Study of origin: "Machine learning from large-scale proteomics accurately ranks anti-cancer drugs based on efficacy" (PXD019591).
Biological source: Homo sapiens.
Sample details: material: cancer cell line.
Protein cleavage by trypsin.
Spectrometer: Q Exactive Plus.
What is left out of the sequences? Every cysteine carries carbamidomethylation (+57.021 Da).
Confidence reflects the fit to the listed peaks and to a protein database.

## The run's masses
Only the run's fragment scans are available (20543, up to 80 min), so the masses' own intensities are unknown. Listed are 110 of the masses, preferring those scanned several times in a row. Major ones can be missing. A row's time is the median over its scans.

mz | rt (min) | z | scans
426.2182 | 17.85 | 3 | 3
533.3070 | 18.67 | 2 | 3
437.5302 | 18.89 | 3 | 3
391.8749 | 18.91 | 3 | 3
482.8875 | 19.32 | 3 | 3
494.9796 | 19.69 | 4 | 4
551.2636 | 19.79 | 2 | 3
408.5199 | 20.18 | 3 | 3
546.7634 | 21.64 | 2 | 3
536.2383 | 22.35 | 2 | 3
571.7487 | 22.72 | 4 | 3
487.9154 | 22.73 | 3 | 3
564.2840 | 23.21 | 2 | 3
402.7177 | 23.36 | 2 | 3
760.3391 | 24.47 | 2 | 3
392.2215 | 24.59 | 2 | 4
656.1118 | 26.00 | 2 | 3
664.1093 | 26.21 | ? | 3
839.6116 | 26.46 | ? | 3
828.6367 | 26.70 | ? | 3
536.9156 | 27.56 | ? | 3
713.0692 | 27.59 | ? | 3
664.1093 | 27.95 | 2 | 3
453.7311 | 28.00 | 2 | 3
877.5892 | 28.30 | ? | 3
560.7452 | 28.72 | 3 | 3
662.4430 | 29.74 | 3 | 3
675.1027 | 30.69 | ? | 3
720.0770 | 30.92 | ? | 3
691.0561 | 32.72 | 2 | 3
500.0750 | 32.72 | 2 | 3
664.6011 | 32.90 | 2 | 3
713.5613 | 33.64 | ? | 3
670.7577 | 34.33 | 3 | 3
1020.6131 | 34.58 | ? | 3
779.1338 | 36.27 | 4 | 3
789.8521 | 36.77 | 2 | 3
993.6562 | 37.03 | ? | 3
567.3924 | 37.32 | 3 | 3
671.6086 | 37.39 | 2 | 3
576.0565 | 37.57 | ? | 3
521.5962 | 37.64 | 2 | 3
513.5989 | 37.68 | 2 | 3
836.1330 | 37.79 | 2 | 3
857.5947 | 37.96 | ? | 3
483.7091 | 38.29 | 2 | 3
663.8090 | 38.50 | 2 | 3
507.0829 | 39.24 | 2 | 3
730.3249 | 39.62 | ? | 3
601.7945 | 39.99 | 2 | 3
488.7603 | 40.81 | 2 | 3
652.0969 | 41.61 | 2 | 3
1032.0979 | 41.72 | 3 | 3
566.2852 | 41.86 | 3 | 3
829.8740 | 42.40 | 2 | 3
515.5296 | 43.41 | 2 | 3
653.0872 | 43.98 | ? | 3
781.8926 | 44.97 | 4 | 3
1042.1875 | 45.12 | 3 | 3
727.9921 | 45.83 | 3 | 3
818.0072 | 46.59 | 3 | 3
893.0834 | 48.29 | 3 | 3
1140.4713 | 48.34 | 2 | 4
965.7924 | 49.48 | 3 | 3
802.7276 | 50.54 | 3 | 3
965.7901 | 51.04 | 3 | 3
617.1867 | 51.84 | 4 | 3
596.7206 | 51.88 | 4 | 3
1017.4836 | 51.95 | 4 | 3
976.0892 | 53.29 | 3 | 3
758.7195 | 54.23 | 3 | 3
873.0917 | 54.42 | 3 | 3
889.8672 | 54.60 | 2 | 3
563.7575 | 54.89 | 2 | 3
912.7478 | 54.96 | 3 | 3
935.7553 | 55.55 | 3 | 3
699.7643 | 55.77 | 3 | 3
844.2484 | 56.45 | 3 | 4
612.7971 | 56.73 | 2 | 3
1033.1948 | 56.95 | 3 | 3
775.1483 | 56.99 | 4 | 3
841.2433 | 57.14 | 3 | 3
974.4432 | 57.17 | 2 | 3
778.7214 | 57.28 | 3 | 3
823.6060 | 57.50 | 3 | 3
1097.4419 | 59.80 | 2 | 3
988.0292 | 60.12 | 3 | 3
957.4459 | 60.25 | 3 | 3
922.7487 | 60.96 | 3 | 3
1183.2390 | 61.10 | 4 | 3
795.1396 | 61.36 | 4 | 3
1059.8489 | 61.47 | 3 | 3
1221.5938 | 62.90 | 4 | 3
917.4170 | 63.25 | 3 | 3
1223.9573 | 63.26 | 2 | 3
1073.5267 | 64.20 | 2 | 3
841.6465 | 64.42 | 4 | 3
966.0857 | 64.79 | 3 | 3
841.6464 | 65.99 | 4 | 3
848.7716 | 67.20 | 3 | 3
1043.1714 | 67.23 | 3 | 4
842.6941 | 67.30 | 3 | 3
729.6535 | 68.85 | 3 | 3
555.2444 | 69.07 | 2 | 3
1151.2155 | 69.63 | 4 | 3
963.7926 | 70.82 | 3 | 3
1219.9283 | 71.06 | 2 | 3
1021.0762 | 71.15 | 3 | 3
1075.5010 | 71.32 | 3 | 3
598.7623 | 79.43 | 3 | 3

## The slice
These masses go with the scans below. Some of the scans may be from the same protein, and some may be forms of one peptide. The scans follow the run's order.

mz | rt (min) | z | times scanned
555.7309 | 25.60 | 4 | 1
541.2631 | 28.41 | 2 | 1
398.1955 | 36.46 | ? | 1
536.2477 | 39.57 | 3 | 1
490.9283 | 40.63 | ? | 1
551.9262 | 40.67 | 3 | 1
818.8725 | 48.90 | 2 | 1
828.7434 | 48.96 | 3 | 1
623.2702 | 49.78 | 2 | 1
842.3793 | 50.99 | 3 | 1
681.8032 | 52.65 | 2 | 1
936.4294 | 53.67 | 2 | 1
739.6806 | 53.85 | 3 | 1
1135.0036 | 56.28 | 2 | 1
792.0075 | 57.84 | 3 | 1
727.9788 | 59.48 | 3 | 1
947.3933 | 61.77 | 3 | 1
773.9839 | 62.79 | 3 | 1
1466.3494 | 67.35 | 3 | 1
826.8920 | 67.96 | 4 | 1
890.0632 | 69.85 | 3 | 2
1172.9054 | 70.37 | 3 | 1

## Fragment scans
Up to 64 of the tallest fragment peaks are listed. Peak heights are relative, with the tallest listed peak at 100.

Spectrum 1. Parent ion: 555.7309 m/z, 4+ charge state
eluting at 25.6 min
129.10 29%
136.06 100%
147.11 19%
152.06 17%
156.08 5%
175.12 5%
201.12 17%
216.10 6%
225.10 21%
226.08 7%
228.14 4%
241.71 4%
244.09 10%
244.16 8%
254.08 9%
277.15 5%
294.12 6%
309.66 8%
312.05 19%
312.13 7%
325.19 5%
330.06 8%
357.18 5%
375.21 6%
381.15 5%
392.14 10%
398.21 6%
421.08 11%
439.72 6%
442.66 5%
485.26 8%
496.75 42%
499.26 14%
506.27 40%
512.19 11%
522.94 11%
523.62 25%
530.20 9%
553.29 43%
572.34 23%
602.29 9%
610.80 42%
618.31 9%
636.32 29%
Call: MSHSSSS[Phospho]DTDINEIHTNHK
Probability correct: 35%
Also possible: MSHSSS[Phospho]SDTDINEIHTNHK [25%]; MSHS[Phospho]SSSDTDINEIHTNHK [15%]; MSHSS[Phospho]SSDTDINEIHTNHK [10%]; anything else [15%]
Localization is not certain.
Source protein: Transcriptional regulator ATRX (ATRX, P46100)
Interpreted peaks under the best match:
553.29	y9++
496.75	y8++
610.80	y10++
636.32	y5
129.10	y1-H2O
147.11	y1
499.26	y4
512.19	b5-H2O
618.31	y5-H2O
602.29	y10-NH3++
530.20	b5
309.66	y5-H2O++
312.13	internal SHS
398.21	y3
294.12	internal SHS-H2O
375.21	y6++
439.72	y7++
357.18	internal INE

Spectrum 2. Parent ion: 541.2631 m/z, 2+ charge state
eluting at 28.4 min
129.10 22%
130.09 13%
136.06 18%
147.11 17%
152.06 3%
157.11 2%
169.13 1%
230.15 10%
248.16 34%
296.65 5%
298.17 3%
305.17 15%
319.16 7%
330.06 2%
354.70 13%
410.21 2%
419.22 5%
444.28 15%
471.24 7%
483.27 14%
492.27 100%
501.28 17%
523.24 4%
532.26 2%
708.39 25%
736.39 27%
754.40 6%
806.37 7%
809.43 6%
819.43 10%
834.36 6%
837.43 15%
Call: KTLESDCTK
Probability correct: 90%
Also possible: nothing close
Source protein: Conserved oligomeric Golgi complex subunit 4 (COG4, Q9H9E3)
Interpreted peaks:
248.16	y2
129.10	y1-H2O
147.11	y1
130.09	y1-NH3
230.15	b2
806.37	a7
834.36	b7
532.26	precursor-H2O++

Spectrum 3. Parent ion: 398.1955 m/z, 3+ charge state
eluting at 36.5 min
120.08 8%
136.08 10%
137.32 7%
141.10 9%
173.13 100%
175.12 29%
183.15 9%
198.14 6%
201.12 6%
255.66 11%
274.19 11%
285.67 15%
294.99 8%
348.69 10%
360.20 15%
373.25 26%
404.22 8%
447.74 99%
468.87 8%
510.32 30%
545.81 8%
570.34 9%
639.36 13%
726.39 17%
Call: SIS[Phospho]VSEHVVR
Probability correct: 95%
Also possible: nothing close
Source protein: Tuberin (TSC2, P49815)
Interpreted peaks:
173.13	a2
447.74	y8-H3PO4++
510.32	y4
175.12	y1
373.25	y3
726.39	y6
639.36	y5
274.19	y2
255.66	y4++
404.22	y7-H2O++
201.12	b2

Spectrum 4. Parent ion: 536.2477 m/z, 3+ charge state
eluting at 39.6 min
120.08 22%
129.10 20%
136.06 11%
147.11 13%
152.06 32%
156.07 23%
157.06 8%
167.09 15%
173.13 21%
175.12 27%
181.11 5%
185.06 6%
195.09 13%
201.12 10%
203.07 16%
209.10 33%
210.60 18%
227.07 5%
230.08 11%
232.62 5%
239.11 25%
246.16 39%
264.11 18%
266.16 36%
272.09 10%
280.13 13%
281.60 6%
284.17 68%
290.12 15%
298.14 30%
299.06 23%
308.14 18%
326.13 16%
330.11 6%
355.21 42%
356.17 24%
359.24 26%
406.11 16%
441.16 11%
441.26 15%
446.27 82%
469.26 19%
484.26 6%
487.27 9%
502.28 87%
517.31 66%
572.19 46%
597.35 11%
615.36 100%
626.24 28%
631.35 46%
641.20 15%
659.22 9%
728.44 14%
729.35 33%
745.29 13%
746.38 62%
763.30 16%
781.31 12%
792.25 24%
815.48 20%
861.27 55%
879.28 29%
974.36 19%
Call: HTS[Phospho]PSSDSLLFAHK
Probability correct: 90%
Also possible: HT[Phospho]SPSSDSLLFAHK [5%]
Localization is not certain.
Source protein: DNA-dependent protein kinase catalytic subunit (PRKDC, P78527)
Interpreted peaks under the best match:
615.36	y5
502.28	y4
284.17	y2
861.27	b8-H2O
572.19	b5-H2O
355.21	y3
266.16	y2-H2O
879.28	b8
239.11	b2
356.17	internal FAH
792.25	b7
120.08	imm. F
815.48	y7
129.10	y1-H2O
469.26	internal LFAH
974.36	b9-H2O
308.14	b3-H3PO4
406.11	b3
728.44	y6
147.11	y1
781.31	b8-H3PO4
659.22	b6-H2O
484.26	y4-H2O
330.11	b6-H2O++

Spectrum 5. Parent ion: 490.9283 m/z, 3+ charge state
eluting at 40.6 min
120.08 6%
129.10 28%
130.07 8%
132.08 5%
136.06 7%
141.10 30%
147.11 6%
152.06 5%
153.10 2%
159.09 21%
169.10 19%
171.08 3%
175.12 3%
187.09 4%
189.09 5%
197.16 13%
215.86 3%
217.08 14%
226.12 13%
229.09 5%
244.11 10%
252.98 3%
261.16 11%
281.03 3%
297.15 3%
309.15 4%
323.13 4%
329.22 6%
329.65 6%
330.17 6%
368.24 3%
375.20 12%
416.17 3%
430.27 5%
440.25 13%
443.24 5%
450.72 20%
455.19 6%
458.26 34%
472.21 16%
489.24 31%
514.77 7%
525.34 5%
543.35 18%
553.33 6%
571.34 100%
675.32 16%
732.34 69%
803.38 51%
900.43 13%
Call: KSELLPAGWNNNK
Probability correct: 99%
Also possible: nothing close
Source protein: Proteasome inhibitor PI31 subunit (PSMF1, Q92530)
Interpreted peaks:
571.34	b5
732.34	y6
803.38	y7
458.26	b4
489.24	y4
141.10	internal PA-CO
129.10	y1-H2O
159.09	imm. W
450.72	y8++
169.10	internal PA
543.35	a5
472.21	y4-NH3
675.32	y5
217.08	internal SE
900.43	y8
226.12	internal PAG
440.25	b4-H2O
375.20	y3
261.16	y2
330.17	internal SEL
553.33	b5-H2O
329.65	y5-NH3++
147.11	y1
189.09	internal SE-CO
229.09	internal NN
430.27	a4

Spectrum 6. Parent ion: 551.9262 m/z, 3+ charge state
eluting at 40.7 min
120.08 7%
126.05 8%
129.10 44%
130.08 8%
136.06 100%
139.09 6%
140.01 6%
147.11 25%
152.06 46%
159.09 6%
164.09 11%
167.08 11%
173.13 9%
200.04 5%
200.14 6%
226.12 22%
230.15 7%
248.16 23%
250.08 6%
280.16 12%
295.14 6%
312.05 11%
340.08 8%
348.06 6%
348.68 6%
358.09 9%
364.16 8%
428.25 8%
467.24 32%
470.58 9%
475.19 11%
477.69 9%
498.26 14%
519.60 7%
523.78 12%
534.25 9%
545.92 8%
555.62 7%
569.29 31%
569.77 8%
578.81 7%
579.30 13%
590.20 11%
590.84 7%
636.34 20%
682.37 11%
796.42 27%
Call: QSS[Phospho]PQLHNLASYTK
Probability correct: 80%
Also possible: QS[Phospho]SPQLHNLASYTK [20%]
Localization is not certain.
Source protein: Dynamin-binding protein (DNMBP, Q6XZF7)
Interpreted peaks under the best match:
129.10	y1-H2O
467.24	y8++
569.29	y5
796.42	y7
147.11	y1
248.16	y2
636.34	y11++
498.26	y4
579.30	y10-NH3++
523.78	y9++
590.20	b5-H2O
682.37	y6
477.69	b8-H2O++
545.92	precursor-H2O+++
130.08	y1-NH3
578.81	y10-H2O++
230.15	y2-H2O

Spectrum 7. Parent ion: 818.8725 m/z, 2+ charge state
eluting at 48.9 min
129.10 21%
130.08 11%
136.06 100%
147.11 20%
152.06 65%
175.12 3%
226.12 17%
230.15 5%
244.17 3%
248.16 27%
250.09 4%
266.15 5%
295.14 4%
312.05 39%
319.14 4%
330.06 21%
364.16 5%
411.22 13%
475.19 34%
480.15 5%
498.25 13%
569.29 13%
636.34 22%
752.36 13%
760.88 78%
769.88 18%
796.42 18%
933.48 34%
Call: [Gln->pyro-Glu]-QSS[Phospho]PQLHNLASYTK
Probability correct: 70%
Also possible: [Gln->pyro-Glu]-QS[Phospho]SPQLHNLASYTK [25%]
Localization is not certain.
Source protein: Dynamin-binding protein (DNMBP, Q6XZF7)
Interpreted peaks under the best match:
933.48	y8
248.16	y2
636.34	y11++
129.10	y1-H2O
147.11	y1
796.42	y7
769.88	precursor-H3PO4++
498.25	y4
411.22	y3
569.29	y5
130.08	y1-NH3
230.15	y2-H2O
480.15	internal SS[Phospho]PQ

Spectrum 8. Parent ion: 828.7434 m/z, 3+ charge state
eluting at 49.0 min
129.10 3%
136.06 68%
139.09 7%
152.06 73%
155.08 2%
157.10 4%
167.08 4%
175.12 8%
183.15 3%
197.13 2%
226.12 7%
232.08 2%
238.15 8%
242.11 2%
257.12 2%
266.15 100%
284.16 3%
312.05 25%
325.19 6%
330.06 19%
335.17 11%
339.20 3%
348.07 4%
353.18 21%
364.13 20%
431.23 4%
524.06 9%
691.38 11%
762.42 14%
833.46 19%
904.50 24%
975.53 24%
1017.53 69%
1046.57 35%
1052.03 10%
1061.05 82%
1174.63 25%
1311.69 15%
Call: S[Phospho]PVSPQLQQQHQAAAAAFLQQR
Probability correct: 99%
Also possible: nothing close
Source protein: Cytoplasmic polyadenylation element-binding protein 2 (CPEB2, Q7Z5Q1)
Interpreted peaks:
266.15	b3-H3PO4
1061.05	y19++
1017.53	y18++
1046.57	y10
1174.63	y11
975.53	y9
904.50	y8
353.18	b4-H3PO4
364.13	b3
833.46	y7
1311.69	y12
762.42	y6
691.38	y5
1052.03	y19-H2O++
175.12	y1
226.12	internal PQ
431.23	y3
167.08	b2-H3PO4
339.20	internal PQL
284.16	internal PVS
197.13	internal PV
257.12	internal QQ

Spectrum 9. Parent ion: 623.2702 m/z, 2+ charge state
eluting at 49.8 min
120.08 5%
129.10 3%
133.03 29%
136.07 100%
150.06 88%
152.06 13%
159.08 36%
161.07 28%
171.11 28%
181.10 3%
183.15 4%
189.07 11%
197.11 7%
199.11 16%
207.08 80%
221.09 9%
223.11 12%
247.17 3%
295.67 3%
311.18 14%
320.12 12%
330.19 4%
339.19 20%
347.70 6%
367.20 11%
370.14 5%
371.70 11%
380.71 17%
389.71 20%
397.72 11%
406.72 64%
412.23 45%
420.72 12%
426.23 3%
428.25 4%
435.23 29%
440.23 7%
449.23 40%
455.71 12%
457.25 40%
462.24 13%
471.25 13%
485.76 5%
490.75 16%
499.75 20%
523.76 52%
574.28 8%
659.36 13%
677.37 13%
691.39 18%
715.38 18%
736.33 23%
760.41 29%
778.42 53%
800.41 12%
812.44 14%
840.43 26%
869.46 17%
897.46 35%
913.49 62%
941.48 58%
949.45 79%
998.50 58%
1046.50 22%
Call: TPGRPLS[Phospho]SYGM
Probability correct: 75%
Also possible: TPGRPLSS[Phospho]YGM [25%]
Localization is not certain.
Source protein: Dual specificity mitogen-activated protein kinase kinase 1 (MAP2K1, Q02750)
Interpreted peaks under the best match:
136.07	imm. Y
150.06	y1
207.08	y2
949.45	y9-H3PO4
998.50	b10-H3PO4
941.48	b9-H3PO4
778.42	b8-H3PO4
523.76	y10-H3PO4++
412.23	b4
171.11	a2
736.33	y7-H3PO4
1046.50	y10-H3PO4
499.75	b10-H3PO4++
389.71	b8-H3PO4++
691.39	b7-H3PO4
199.11	b2
311.18	internal PGR
471.25	b9-H3PO4++
189.07	y2-H2O
221.09	internal YG
574.28	precursor-H3PO4++
370.14	y3
181.10	b2-H2O

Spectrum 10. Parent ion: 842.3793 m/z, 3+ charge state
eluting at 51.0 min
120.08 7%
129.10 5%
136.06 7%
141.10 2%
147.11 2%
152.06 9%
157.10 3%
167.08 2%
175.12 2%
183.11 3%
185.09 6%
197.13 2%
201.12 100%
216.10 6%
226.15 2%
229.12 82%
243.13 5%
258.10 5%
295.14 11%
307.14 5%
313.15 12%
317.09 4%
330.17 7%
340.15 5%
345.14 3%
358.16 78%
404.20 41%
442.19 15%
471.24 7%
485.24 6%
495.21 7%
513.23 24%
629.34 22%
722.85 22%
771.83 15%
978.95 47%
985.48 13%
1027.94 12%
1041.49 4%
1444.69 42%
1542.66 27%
Call: DLELPSQEAPSFQGTES[Phospho]PKPCK
Probability correct: 75%
Also possible: DLELPSQEAPSFQGT[Phospho]ESPKPCK [10%]
Localization is not certain.
Source protein: Inactive rhomboid protein 2 (RHBDF2, Q6PJF5)
Interpreted peaks under the best match:
201.12	a2
229.12	b2
358.16	b3
978.95	y18-H3PO4++
1444.69	y13-H3PO4
404.20	y3
1542.66	y13
513.23	internal PSQEA
629.34	y5
722.85	y13-H3PO4++
442.19	internal PSQE
771.83	y13++
985.48	y9-H3PO4
1027.94	y18++
313.15	internal PSQ
295.14	internal PSQ-H2O
120.08	imm. F
330.17	a3
471.24	b4
216.10	internal SQ
185.09	internal PS
307.14	y2
129.10	y1-H2O
243.13	internal LE
340.15	b3-H2O
345.14	internal SQE
157.10	internal PS-CO
147.11	y1
167.08	internal PS-H2O
226.15	internal PK

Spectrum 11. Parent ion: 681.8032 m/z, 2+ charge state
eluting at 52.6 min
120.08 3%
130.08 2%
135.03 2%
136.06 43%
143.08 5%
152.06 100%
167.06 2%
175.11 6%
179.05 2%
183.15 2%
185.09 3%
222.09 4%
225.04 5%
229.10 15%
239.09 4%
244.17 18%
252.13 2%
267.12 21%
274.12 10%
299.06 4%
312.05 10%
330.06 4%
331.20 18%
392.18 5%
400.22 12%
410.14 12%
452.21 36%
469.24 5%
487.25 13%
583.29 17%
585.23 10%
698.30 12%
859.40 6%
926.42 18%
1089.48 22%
Call: AAMYDIISS[Phospho]PSK
Probability correct: 95%
Also possible: nothing close
Source protein: Nipped-B-like protein (NIPBL, Q6KC79)
Interpreted peaks:
1089.48	y9
331.20	y3
926.42	y8
487.25	y5-H3PO4
410.14	internal MYD
698.30	y6
400.22	y4-H3PO4
585.23	y5
274.12	b3
143.08	b2
392.18	internal YDI
130.08	y1-NH3

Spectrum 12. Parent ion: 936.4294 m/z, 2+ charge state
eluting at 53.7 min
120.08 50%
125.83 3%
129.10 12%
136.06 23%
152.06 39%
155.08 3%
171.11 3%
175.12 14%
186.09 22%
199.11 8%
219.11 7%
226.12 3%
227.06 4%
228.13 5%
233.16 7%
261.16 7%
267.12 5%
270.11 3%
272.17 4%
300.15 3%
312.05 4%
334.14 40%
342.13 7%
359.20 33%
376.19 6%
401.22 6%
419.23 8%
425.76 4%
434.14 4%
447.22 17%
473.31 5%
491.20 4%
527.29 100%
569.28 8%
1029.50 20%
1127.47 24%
Call: unknown

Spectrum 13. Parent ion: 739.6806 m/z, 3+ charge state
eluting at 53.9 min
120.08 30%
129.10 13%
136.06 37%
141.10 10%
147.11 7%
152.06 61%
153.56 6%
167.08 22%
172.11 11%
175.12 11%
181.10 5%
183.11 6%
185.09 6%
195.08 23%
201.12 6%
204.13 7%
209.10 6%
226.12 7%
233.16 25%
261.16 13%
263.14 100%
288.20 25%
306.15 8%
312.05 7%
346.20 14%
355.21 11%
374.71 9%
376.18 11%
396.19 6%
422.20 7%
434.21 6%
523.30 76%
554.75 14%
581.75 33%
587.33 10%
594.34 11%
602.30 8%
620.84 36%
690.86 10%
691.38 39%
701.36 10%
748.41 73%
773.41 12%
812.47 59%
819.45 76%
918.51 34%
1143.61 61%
Call: IFDLGS[Phospho]DNEEVVAGPAPAHAK
Probability correct: 99%
Also possible: nothing close
Source protein: F-box/WD repeat-containing protein 5 (FBXW5, Q969U6)
Interpreted peaks:
523.30	y5
819.45	y9
748.41	y8
691.38	y7
918.51	y10
120.08	imm. F
233.16	a2
346.20	y7++
129.10	y1-H2O
261.16	b2
376.18	b3
594.34	y6
355.21	y3
374.71	y8++
306.15	internal PAH
147.11	y1
226.12	internal AGP
201.12	y2-NH3
209.10	internal AH

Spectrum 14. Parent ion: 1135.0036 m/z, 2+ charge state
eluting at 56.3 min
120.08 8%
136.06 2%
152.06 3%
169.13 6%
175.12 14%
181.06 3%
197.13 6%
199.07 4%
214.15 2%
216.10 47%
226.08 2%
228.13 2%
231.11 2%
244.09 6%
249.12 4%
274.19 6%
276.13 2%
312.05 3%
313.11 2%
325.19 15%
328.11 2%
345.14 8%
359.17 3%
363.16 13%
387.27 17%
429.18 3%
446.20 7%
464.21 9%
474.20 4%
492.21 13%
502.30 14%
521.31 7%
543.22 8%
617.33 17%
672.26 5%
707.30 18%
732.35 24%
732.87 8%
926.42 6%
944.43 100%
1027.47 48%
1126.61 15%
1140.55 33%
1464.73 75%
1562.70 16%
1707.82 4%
Call: SQFTNEPVQLT[Phospho]PDDDDIVR
Probability correct: 99%
Also possible: nothing close
Source protein: Protein kinase C iota type (PRKCI, P41743)
Interpreted peaks:
944.43	y8
1464.73	y13-H3PO4
1027.47	y17++
216.10	b2
1140.55	y10-H3PO4
732.35	y6
707.30	b6
617.33	y5
387.27	y3
1562.70	y13
325.19	internal PVQ
175.12	y1
502.30	y4
492.21	internal FTNE
363.16	b3
464.21	b4
732.87	y13-H3PO4++
120.08	imm. F
446.20	b4-H2O
169.13	internal PV-CO
197.13	internal PV
244.09	internal NE
274.19	y2
926.42	y8-H2O
249.12	internal FT
199.07	b2-NH3
1707.82	y15-H3PO4
231.11	internal FT-H2O
228.13	internal VQ
226.08	internal NE-H2O
276.13	internal QF
328.11	internal PDD

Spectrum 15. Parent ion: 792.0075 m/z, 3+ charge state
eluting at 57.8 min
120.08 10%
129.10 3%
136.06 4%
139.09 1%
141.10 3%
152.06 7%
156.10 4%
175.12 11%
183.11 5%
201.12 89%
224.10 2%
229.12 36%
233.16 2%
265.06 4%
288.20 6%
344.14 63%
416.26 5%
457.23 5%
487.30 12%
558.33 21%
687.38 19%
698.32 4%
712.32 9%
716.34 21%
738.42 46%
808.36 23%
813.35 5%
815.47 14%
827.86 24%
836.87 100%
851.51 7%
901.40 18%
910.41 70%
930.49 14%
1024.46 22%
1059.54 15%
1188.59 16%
Call: DIDLFGS[Phospho]DNEEEDKEAAQLR
Probability correct: 99%
Also possible: nothing close
Source protein: Elongation factor 1-delta (EEF1D, P29692)
Interpreted peaks:
836.87	y15-H3PO4++
201.12	a2
910.41	y16-H3PO4++
344.14	b3
229.12	b2
808.36	y14-H3PO4++
1024.46	y18-H3PO4++
716.34	y12++
558.33	y5
687.38	y6
1188.59	y10
1059.54	y9
815.47	y7
930.49	y8
487.30	y4
175.12	y1
120.08	imm. F
288.20	y2
416.26	y3
457.23	b4

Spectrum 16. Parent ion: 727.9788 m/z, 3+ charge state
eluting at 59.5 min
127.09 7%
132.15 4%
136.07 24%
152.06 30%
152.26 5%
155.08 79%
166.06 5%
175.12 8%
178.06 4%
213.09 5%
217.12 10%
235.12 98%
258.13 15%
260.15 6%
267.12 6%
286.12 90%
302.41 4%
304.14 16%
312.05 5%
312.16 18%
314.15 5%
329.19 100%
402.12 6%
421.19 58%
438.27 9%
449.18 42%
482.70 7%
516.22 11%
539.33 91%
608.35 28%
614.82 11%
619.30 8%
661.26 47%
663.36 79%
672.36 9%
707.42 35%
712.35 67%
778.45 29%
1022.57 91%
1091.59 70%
Call: unassigned

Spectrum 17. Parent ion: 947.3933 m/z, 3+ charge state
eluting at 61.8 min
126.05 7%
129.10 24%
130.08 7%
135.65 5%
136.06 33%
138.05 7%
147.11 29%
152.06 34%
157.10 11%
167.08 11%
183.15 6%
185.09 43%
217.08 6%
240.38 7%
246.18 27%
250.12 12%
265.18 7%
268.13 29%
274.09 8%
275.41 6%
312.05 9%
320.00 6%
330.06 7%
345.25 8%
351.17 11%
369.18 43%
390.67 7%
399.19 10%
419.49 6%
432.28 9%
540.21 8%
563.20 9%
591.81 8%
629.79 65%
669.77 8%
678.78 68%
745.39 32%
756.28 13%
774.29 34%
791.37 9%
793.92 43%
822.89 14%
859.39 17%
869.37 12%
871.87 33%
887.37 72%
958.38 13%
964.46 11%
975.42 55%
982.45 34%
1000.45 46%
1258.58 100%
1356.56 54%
Call: DSGSDTAS[Phospho]AIIPSTTPSVDS[Phospho]DDESVVK
Probability correct: 50%
Also possible: DSGS[Phospho]DTASAIIPSTTPSVDS[Phospho]DDESVVK [15%]; DS[Phospho]GSDTASAIIPSTTPSVDS[Phospho]DDESVVK [10%]; DSGSDT[Phospho]ASAIIPSTTPSVDS[Phospho]DDESVVK [10%]
Localization is not certain.
Source protein: Rab11 family-interacting protein 1 (RAB11FIP1, Q6WKZ4)
Interpreted peaks under the best match:
1258.58	y12-H3PO4
887.37	b10-H3PO4
678.78	y12++
629.79	y12-H3PO4++
975.42	y9-H3PO4
1356.56	y12
1000.45	b11-H3PO4
185.09	internal PS
774.29	b9-H3PO4
871.87	y16++
147.11	y1
246.18	y2
129.10	y1-H2O
822.89	y16-H3PO4++
958.38	y8
167.08	internal PS-H2O
157.10	internal PS-CO
399.19	internal PSVD
432.28	y4
563.20	b6
791.37	y7
345.25	y3
669.77	y12-H2O++
130.08	y1-NH3
217.08	internal DT

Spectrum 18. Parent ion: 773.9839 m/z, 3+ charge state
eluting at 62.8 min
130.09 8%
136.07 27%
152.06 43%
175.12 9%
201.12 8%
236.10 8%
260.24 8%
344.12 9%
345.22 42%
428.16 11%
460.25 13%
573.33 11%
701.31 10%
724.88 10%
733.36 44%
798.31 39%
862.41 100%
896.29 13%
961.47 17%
Call: S[Phospho]HESLLS[Phospho]PCSTVECLDLGR
Probability correct: 35%
Also possible: S[Phospho]HES[Phospho]LLSPCSTVECLDLGR [25%]; SHES[Phospho]LLS[Phospho]PCSTVECLDLGR [15%]; anything else [25%]
Localization is not certain.
Source protein: Ras GTPase-activating protein nGAP (RASAL2, Q9UJF2), if the peptide is right
Interpreted peaks under the best match:
862.41	y7
733.36	y6
345.22	y3
961.47	y8
896.29	b7-H2O
460.25	y4
573.33	y5
175.12	y1
201.12	internal SL

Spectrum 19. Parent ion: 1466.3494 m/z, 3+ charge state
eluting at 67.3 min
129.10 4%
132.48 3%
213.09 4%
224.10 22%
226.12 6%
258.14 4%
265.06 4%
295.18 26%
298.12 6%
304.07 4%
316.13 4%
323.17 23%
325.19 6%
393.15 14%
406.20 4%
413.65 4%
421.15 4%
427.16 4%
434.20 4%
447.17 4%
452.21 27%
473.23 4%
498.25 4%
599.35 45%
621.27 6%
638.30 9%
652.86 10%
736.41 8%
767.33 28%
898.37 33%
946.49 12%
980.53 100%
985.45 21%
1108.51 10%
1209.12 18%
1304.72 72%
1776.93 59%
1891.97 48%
Call: S[Phospho]PGVEWEMPLATDSPTSDPTEVVN[Deamidated]GISSQPQVPFHPNLQK
Probability correct: 90%
Also possible: nothing close
Source protein: Dynamin-binding protein (DNMBP, Q6XZF7)
Interpreted peaks:
980.53	y8
1304.72	y11
1776.93	y16
1891.97	y17
599.35	y5
898.37	b8-H3PO4
767.33	b7-H3PO4
452.21	b5-H3PO4
323.17	b4-H3PO4
224.10	b3-H3PO4
1209.12	y22++
393.15	a4
946.49	y17++
652.86	y11++
1108.51	b10-H3PO4
638.30	b6-H3PO4
736.41	y6
325.19	internal PQV
298.12	internal EW-H2O
226.12	internal QP
265.06	b2
213.09	internal DP
498.25	internal PLATD
129.10	y1-H2O
447.17	internal WEM
421.15	b4
258.14	y2-NH3
304.07	b3-H2O
316.13	internal EW

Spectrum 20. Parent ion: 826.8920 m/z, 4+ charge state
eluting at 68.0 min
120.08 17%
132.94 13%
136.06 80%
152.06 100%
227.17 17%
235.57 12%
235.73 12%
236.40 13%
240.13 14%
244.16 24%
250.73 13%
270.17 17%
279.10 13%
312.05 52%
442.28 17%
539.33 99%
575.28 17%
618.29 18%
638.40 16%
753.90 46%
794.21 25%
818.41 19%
Call: AAPPPDS[Phospho]PPAEDVYDVPPPAPDLYDVPPGLR
Probability correct: 45%
Also possible: AAPPPDSPPAEDVY[Phospho]DVPPPAPDLYDVPPGLR [10%]; anything else [45%]
Localization is not certain.
Source protein: Breast cancer anti-estrogen resistance protein 1 (BCAR1, P56945), if the peptide is right
Interpreted peaks under the best match:
539.33	y5
753.90	y14++
618.29	b7-H3PO4
442.28	y4
270.17	y5++
575.28	internal PPPAPD
638.40	y6
240.13	b3

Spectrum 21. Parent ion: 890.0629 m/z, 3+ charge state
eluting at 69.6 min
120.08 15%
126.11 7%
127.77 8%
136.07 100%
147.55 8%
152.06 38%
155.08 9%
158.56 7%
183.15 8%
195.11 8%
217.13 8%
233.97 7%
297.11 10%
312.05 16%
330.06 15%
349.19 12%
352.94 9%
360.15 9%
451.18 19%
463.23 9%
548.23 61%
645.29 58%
Call: FDPFGPIGTS[Phospho]PPGPNPDHLPPPGYD
Probability correct: 55%
Also possible: FDPFGPIGT[Phospho]SPPGPNPDHLPPPGYD [5%]; anything else [40%]
Localization is not certain.
Source protein: Proteasome inhibitor PI31 subunit (PSMF1, Q92530), if the peptide is right
Interpreted peaks under the best match:
548.23	y5
645.29	y6
451.18	y4
120.08	imm. F
349.19	internal PPGP
297.11	y2
463.23	internal PDHL
360.15	b3

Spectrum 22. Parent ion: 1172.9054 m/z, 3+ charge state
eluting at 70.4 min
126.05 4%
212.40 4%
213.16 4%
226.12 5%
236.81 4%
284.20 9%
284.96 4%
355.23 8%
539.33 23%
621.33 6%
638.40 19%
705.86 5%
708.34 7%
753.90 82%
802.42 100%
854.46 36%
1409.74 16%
Call: VLAAPPPDS[Phospho]PPAEDVYDVPPPAPDLYDVPPGLR
Probability correct: 60%
Also possible: VLAAPPPDSPPAEDVY[Phospho]DVPPPAPDLYDVPPGLR [30%]
Localization is not certain.
Source protein: Breast cancer anti-estrogen resistance protein 1 (BCAR1, P56945)
Interpreted peaks under the best match:
802.42	y15++
753.90	y14++
539.33	y5
638.40	y6
1409.74	y13
284.20	b3
355.23	b4
621.33	y11++
213.16	b2

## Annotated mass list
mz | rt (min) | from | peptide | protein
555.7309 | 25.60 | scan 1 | MSHSSSS[Phospho]DTDINEIHTNHK (site uncertain) | ATRX
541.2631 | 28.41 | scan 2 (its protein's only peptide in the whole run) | KTLESDCTK | COG4 (rests on one peptide)
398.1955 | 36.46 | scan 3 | SIS[Phospho]VSEHVVR | TSC2
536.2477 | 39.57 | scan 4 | HTS[Phospho]PSSDSLLFAHK (site uncertain) | PRKDC
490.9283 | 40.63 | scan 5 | KSELLPAGWNNNK | PSMF1
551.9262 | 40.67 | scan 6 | QSS[Phospho]PQLHNLASYTK (site uncertain) | DNMBP
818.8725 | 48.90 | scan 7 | [Gln->pyro-Glu]-QSS[Phospho]PQLHNLASYTK (site uncertain) | DNMBP
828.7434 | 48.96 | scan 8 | S[Phospho]PVSPQLQQQHQAAAAAFLQQR | CPEB2
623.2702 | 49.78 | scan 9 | TPGRPLS[Phospho]SYGM (site uncertain) | MAP2K1
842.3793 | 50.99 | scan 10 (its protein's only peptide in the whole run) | DLELPSQEAPSFQGTES[Phospho]PKPCK (site uncertain) | RHBDF2 (rests on one peptide)
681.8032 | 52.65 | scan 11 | AAMYDIISS[Phospho]PSK | NIPBL
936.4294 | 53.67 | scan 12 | unlabelled | -
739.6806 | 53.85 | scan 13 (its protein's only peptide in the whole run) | IFDLGS[Phospho]DNEEVVAGPAPAHAK | FBXW5 (rests on one peptide)
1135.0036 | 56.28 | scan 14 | SQFTNEPVQLT[Phospho]PDDDDIVR | PRKCI
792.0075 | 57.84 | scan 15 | DIDLFGS[Phospho]DNEEEDKEAAQLR | EEF1D
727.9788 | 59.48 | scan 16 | unlabelled | -
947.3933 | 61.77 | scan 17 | DSGSDTAS[Phospho]AIIPSTTPSVDS[Phospho]DDESVVK (site uncertain) | RAB11FIP1
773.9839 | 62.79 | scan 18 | S[Phospho]HESLLS[Phospho]PCSTVECLDLGR (only a guess) | RASAL2, if the peptide is right
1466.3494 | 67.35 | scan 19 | S[Phospho]PGVEWEMPLATDSPTSDPTEVVN[Deamidated]GISSQPQVPFHPNLQK | DNMBP
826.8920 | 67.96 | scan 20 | AAPPPDS[Phospho]PPAEDVYDVPPPAPDLYDVPPGLR (only a guess) | BCAR1, if the peptide is right
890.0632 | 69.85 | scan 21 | FDPFGPIGTS[Phospho]PPGPNPDHLPPPGYD (uncertain) | PSMF1, if the peptide is right
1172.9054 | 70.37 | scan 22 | VLAAPPPDS[Phospho]PPAEDVYDVPPPAPDLYDVPPGLR (site uncertain) | BCAR1

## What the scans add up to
- Scans 6, 7 and 19: 2 peptides of Dynamin-binding protein (DNMBP, Q6XZF7). These scans cover residues 387-426 and 494-507 of its 1577 residues.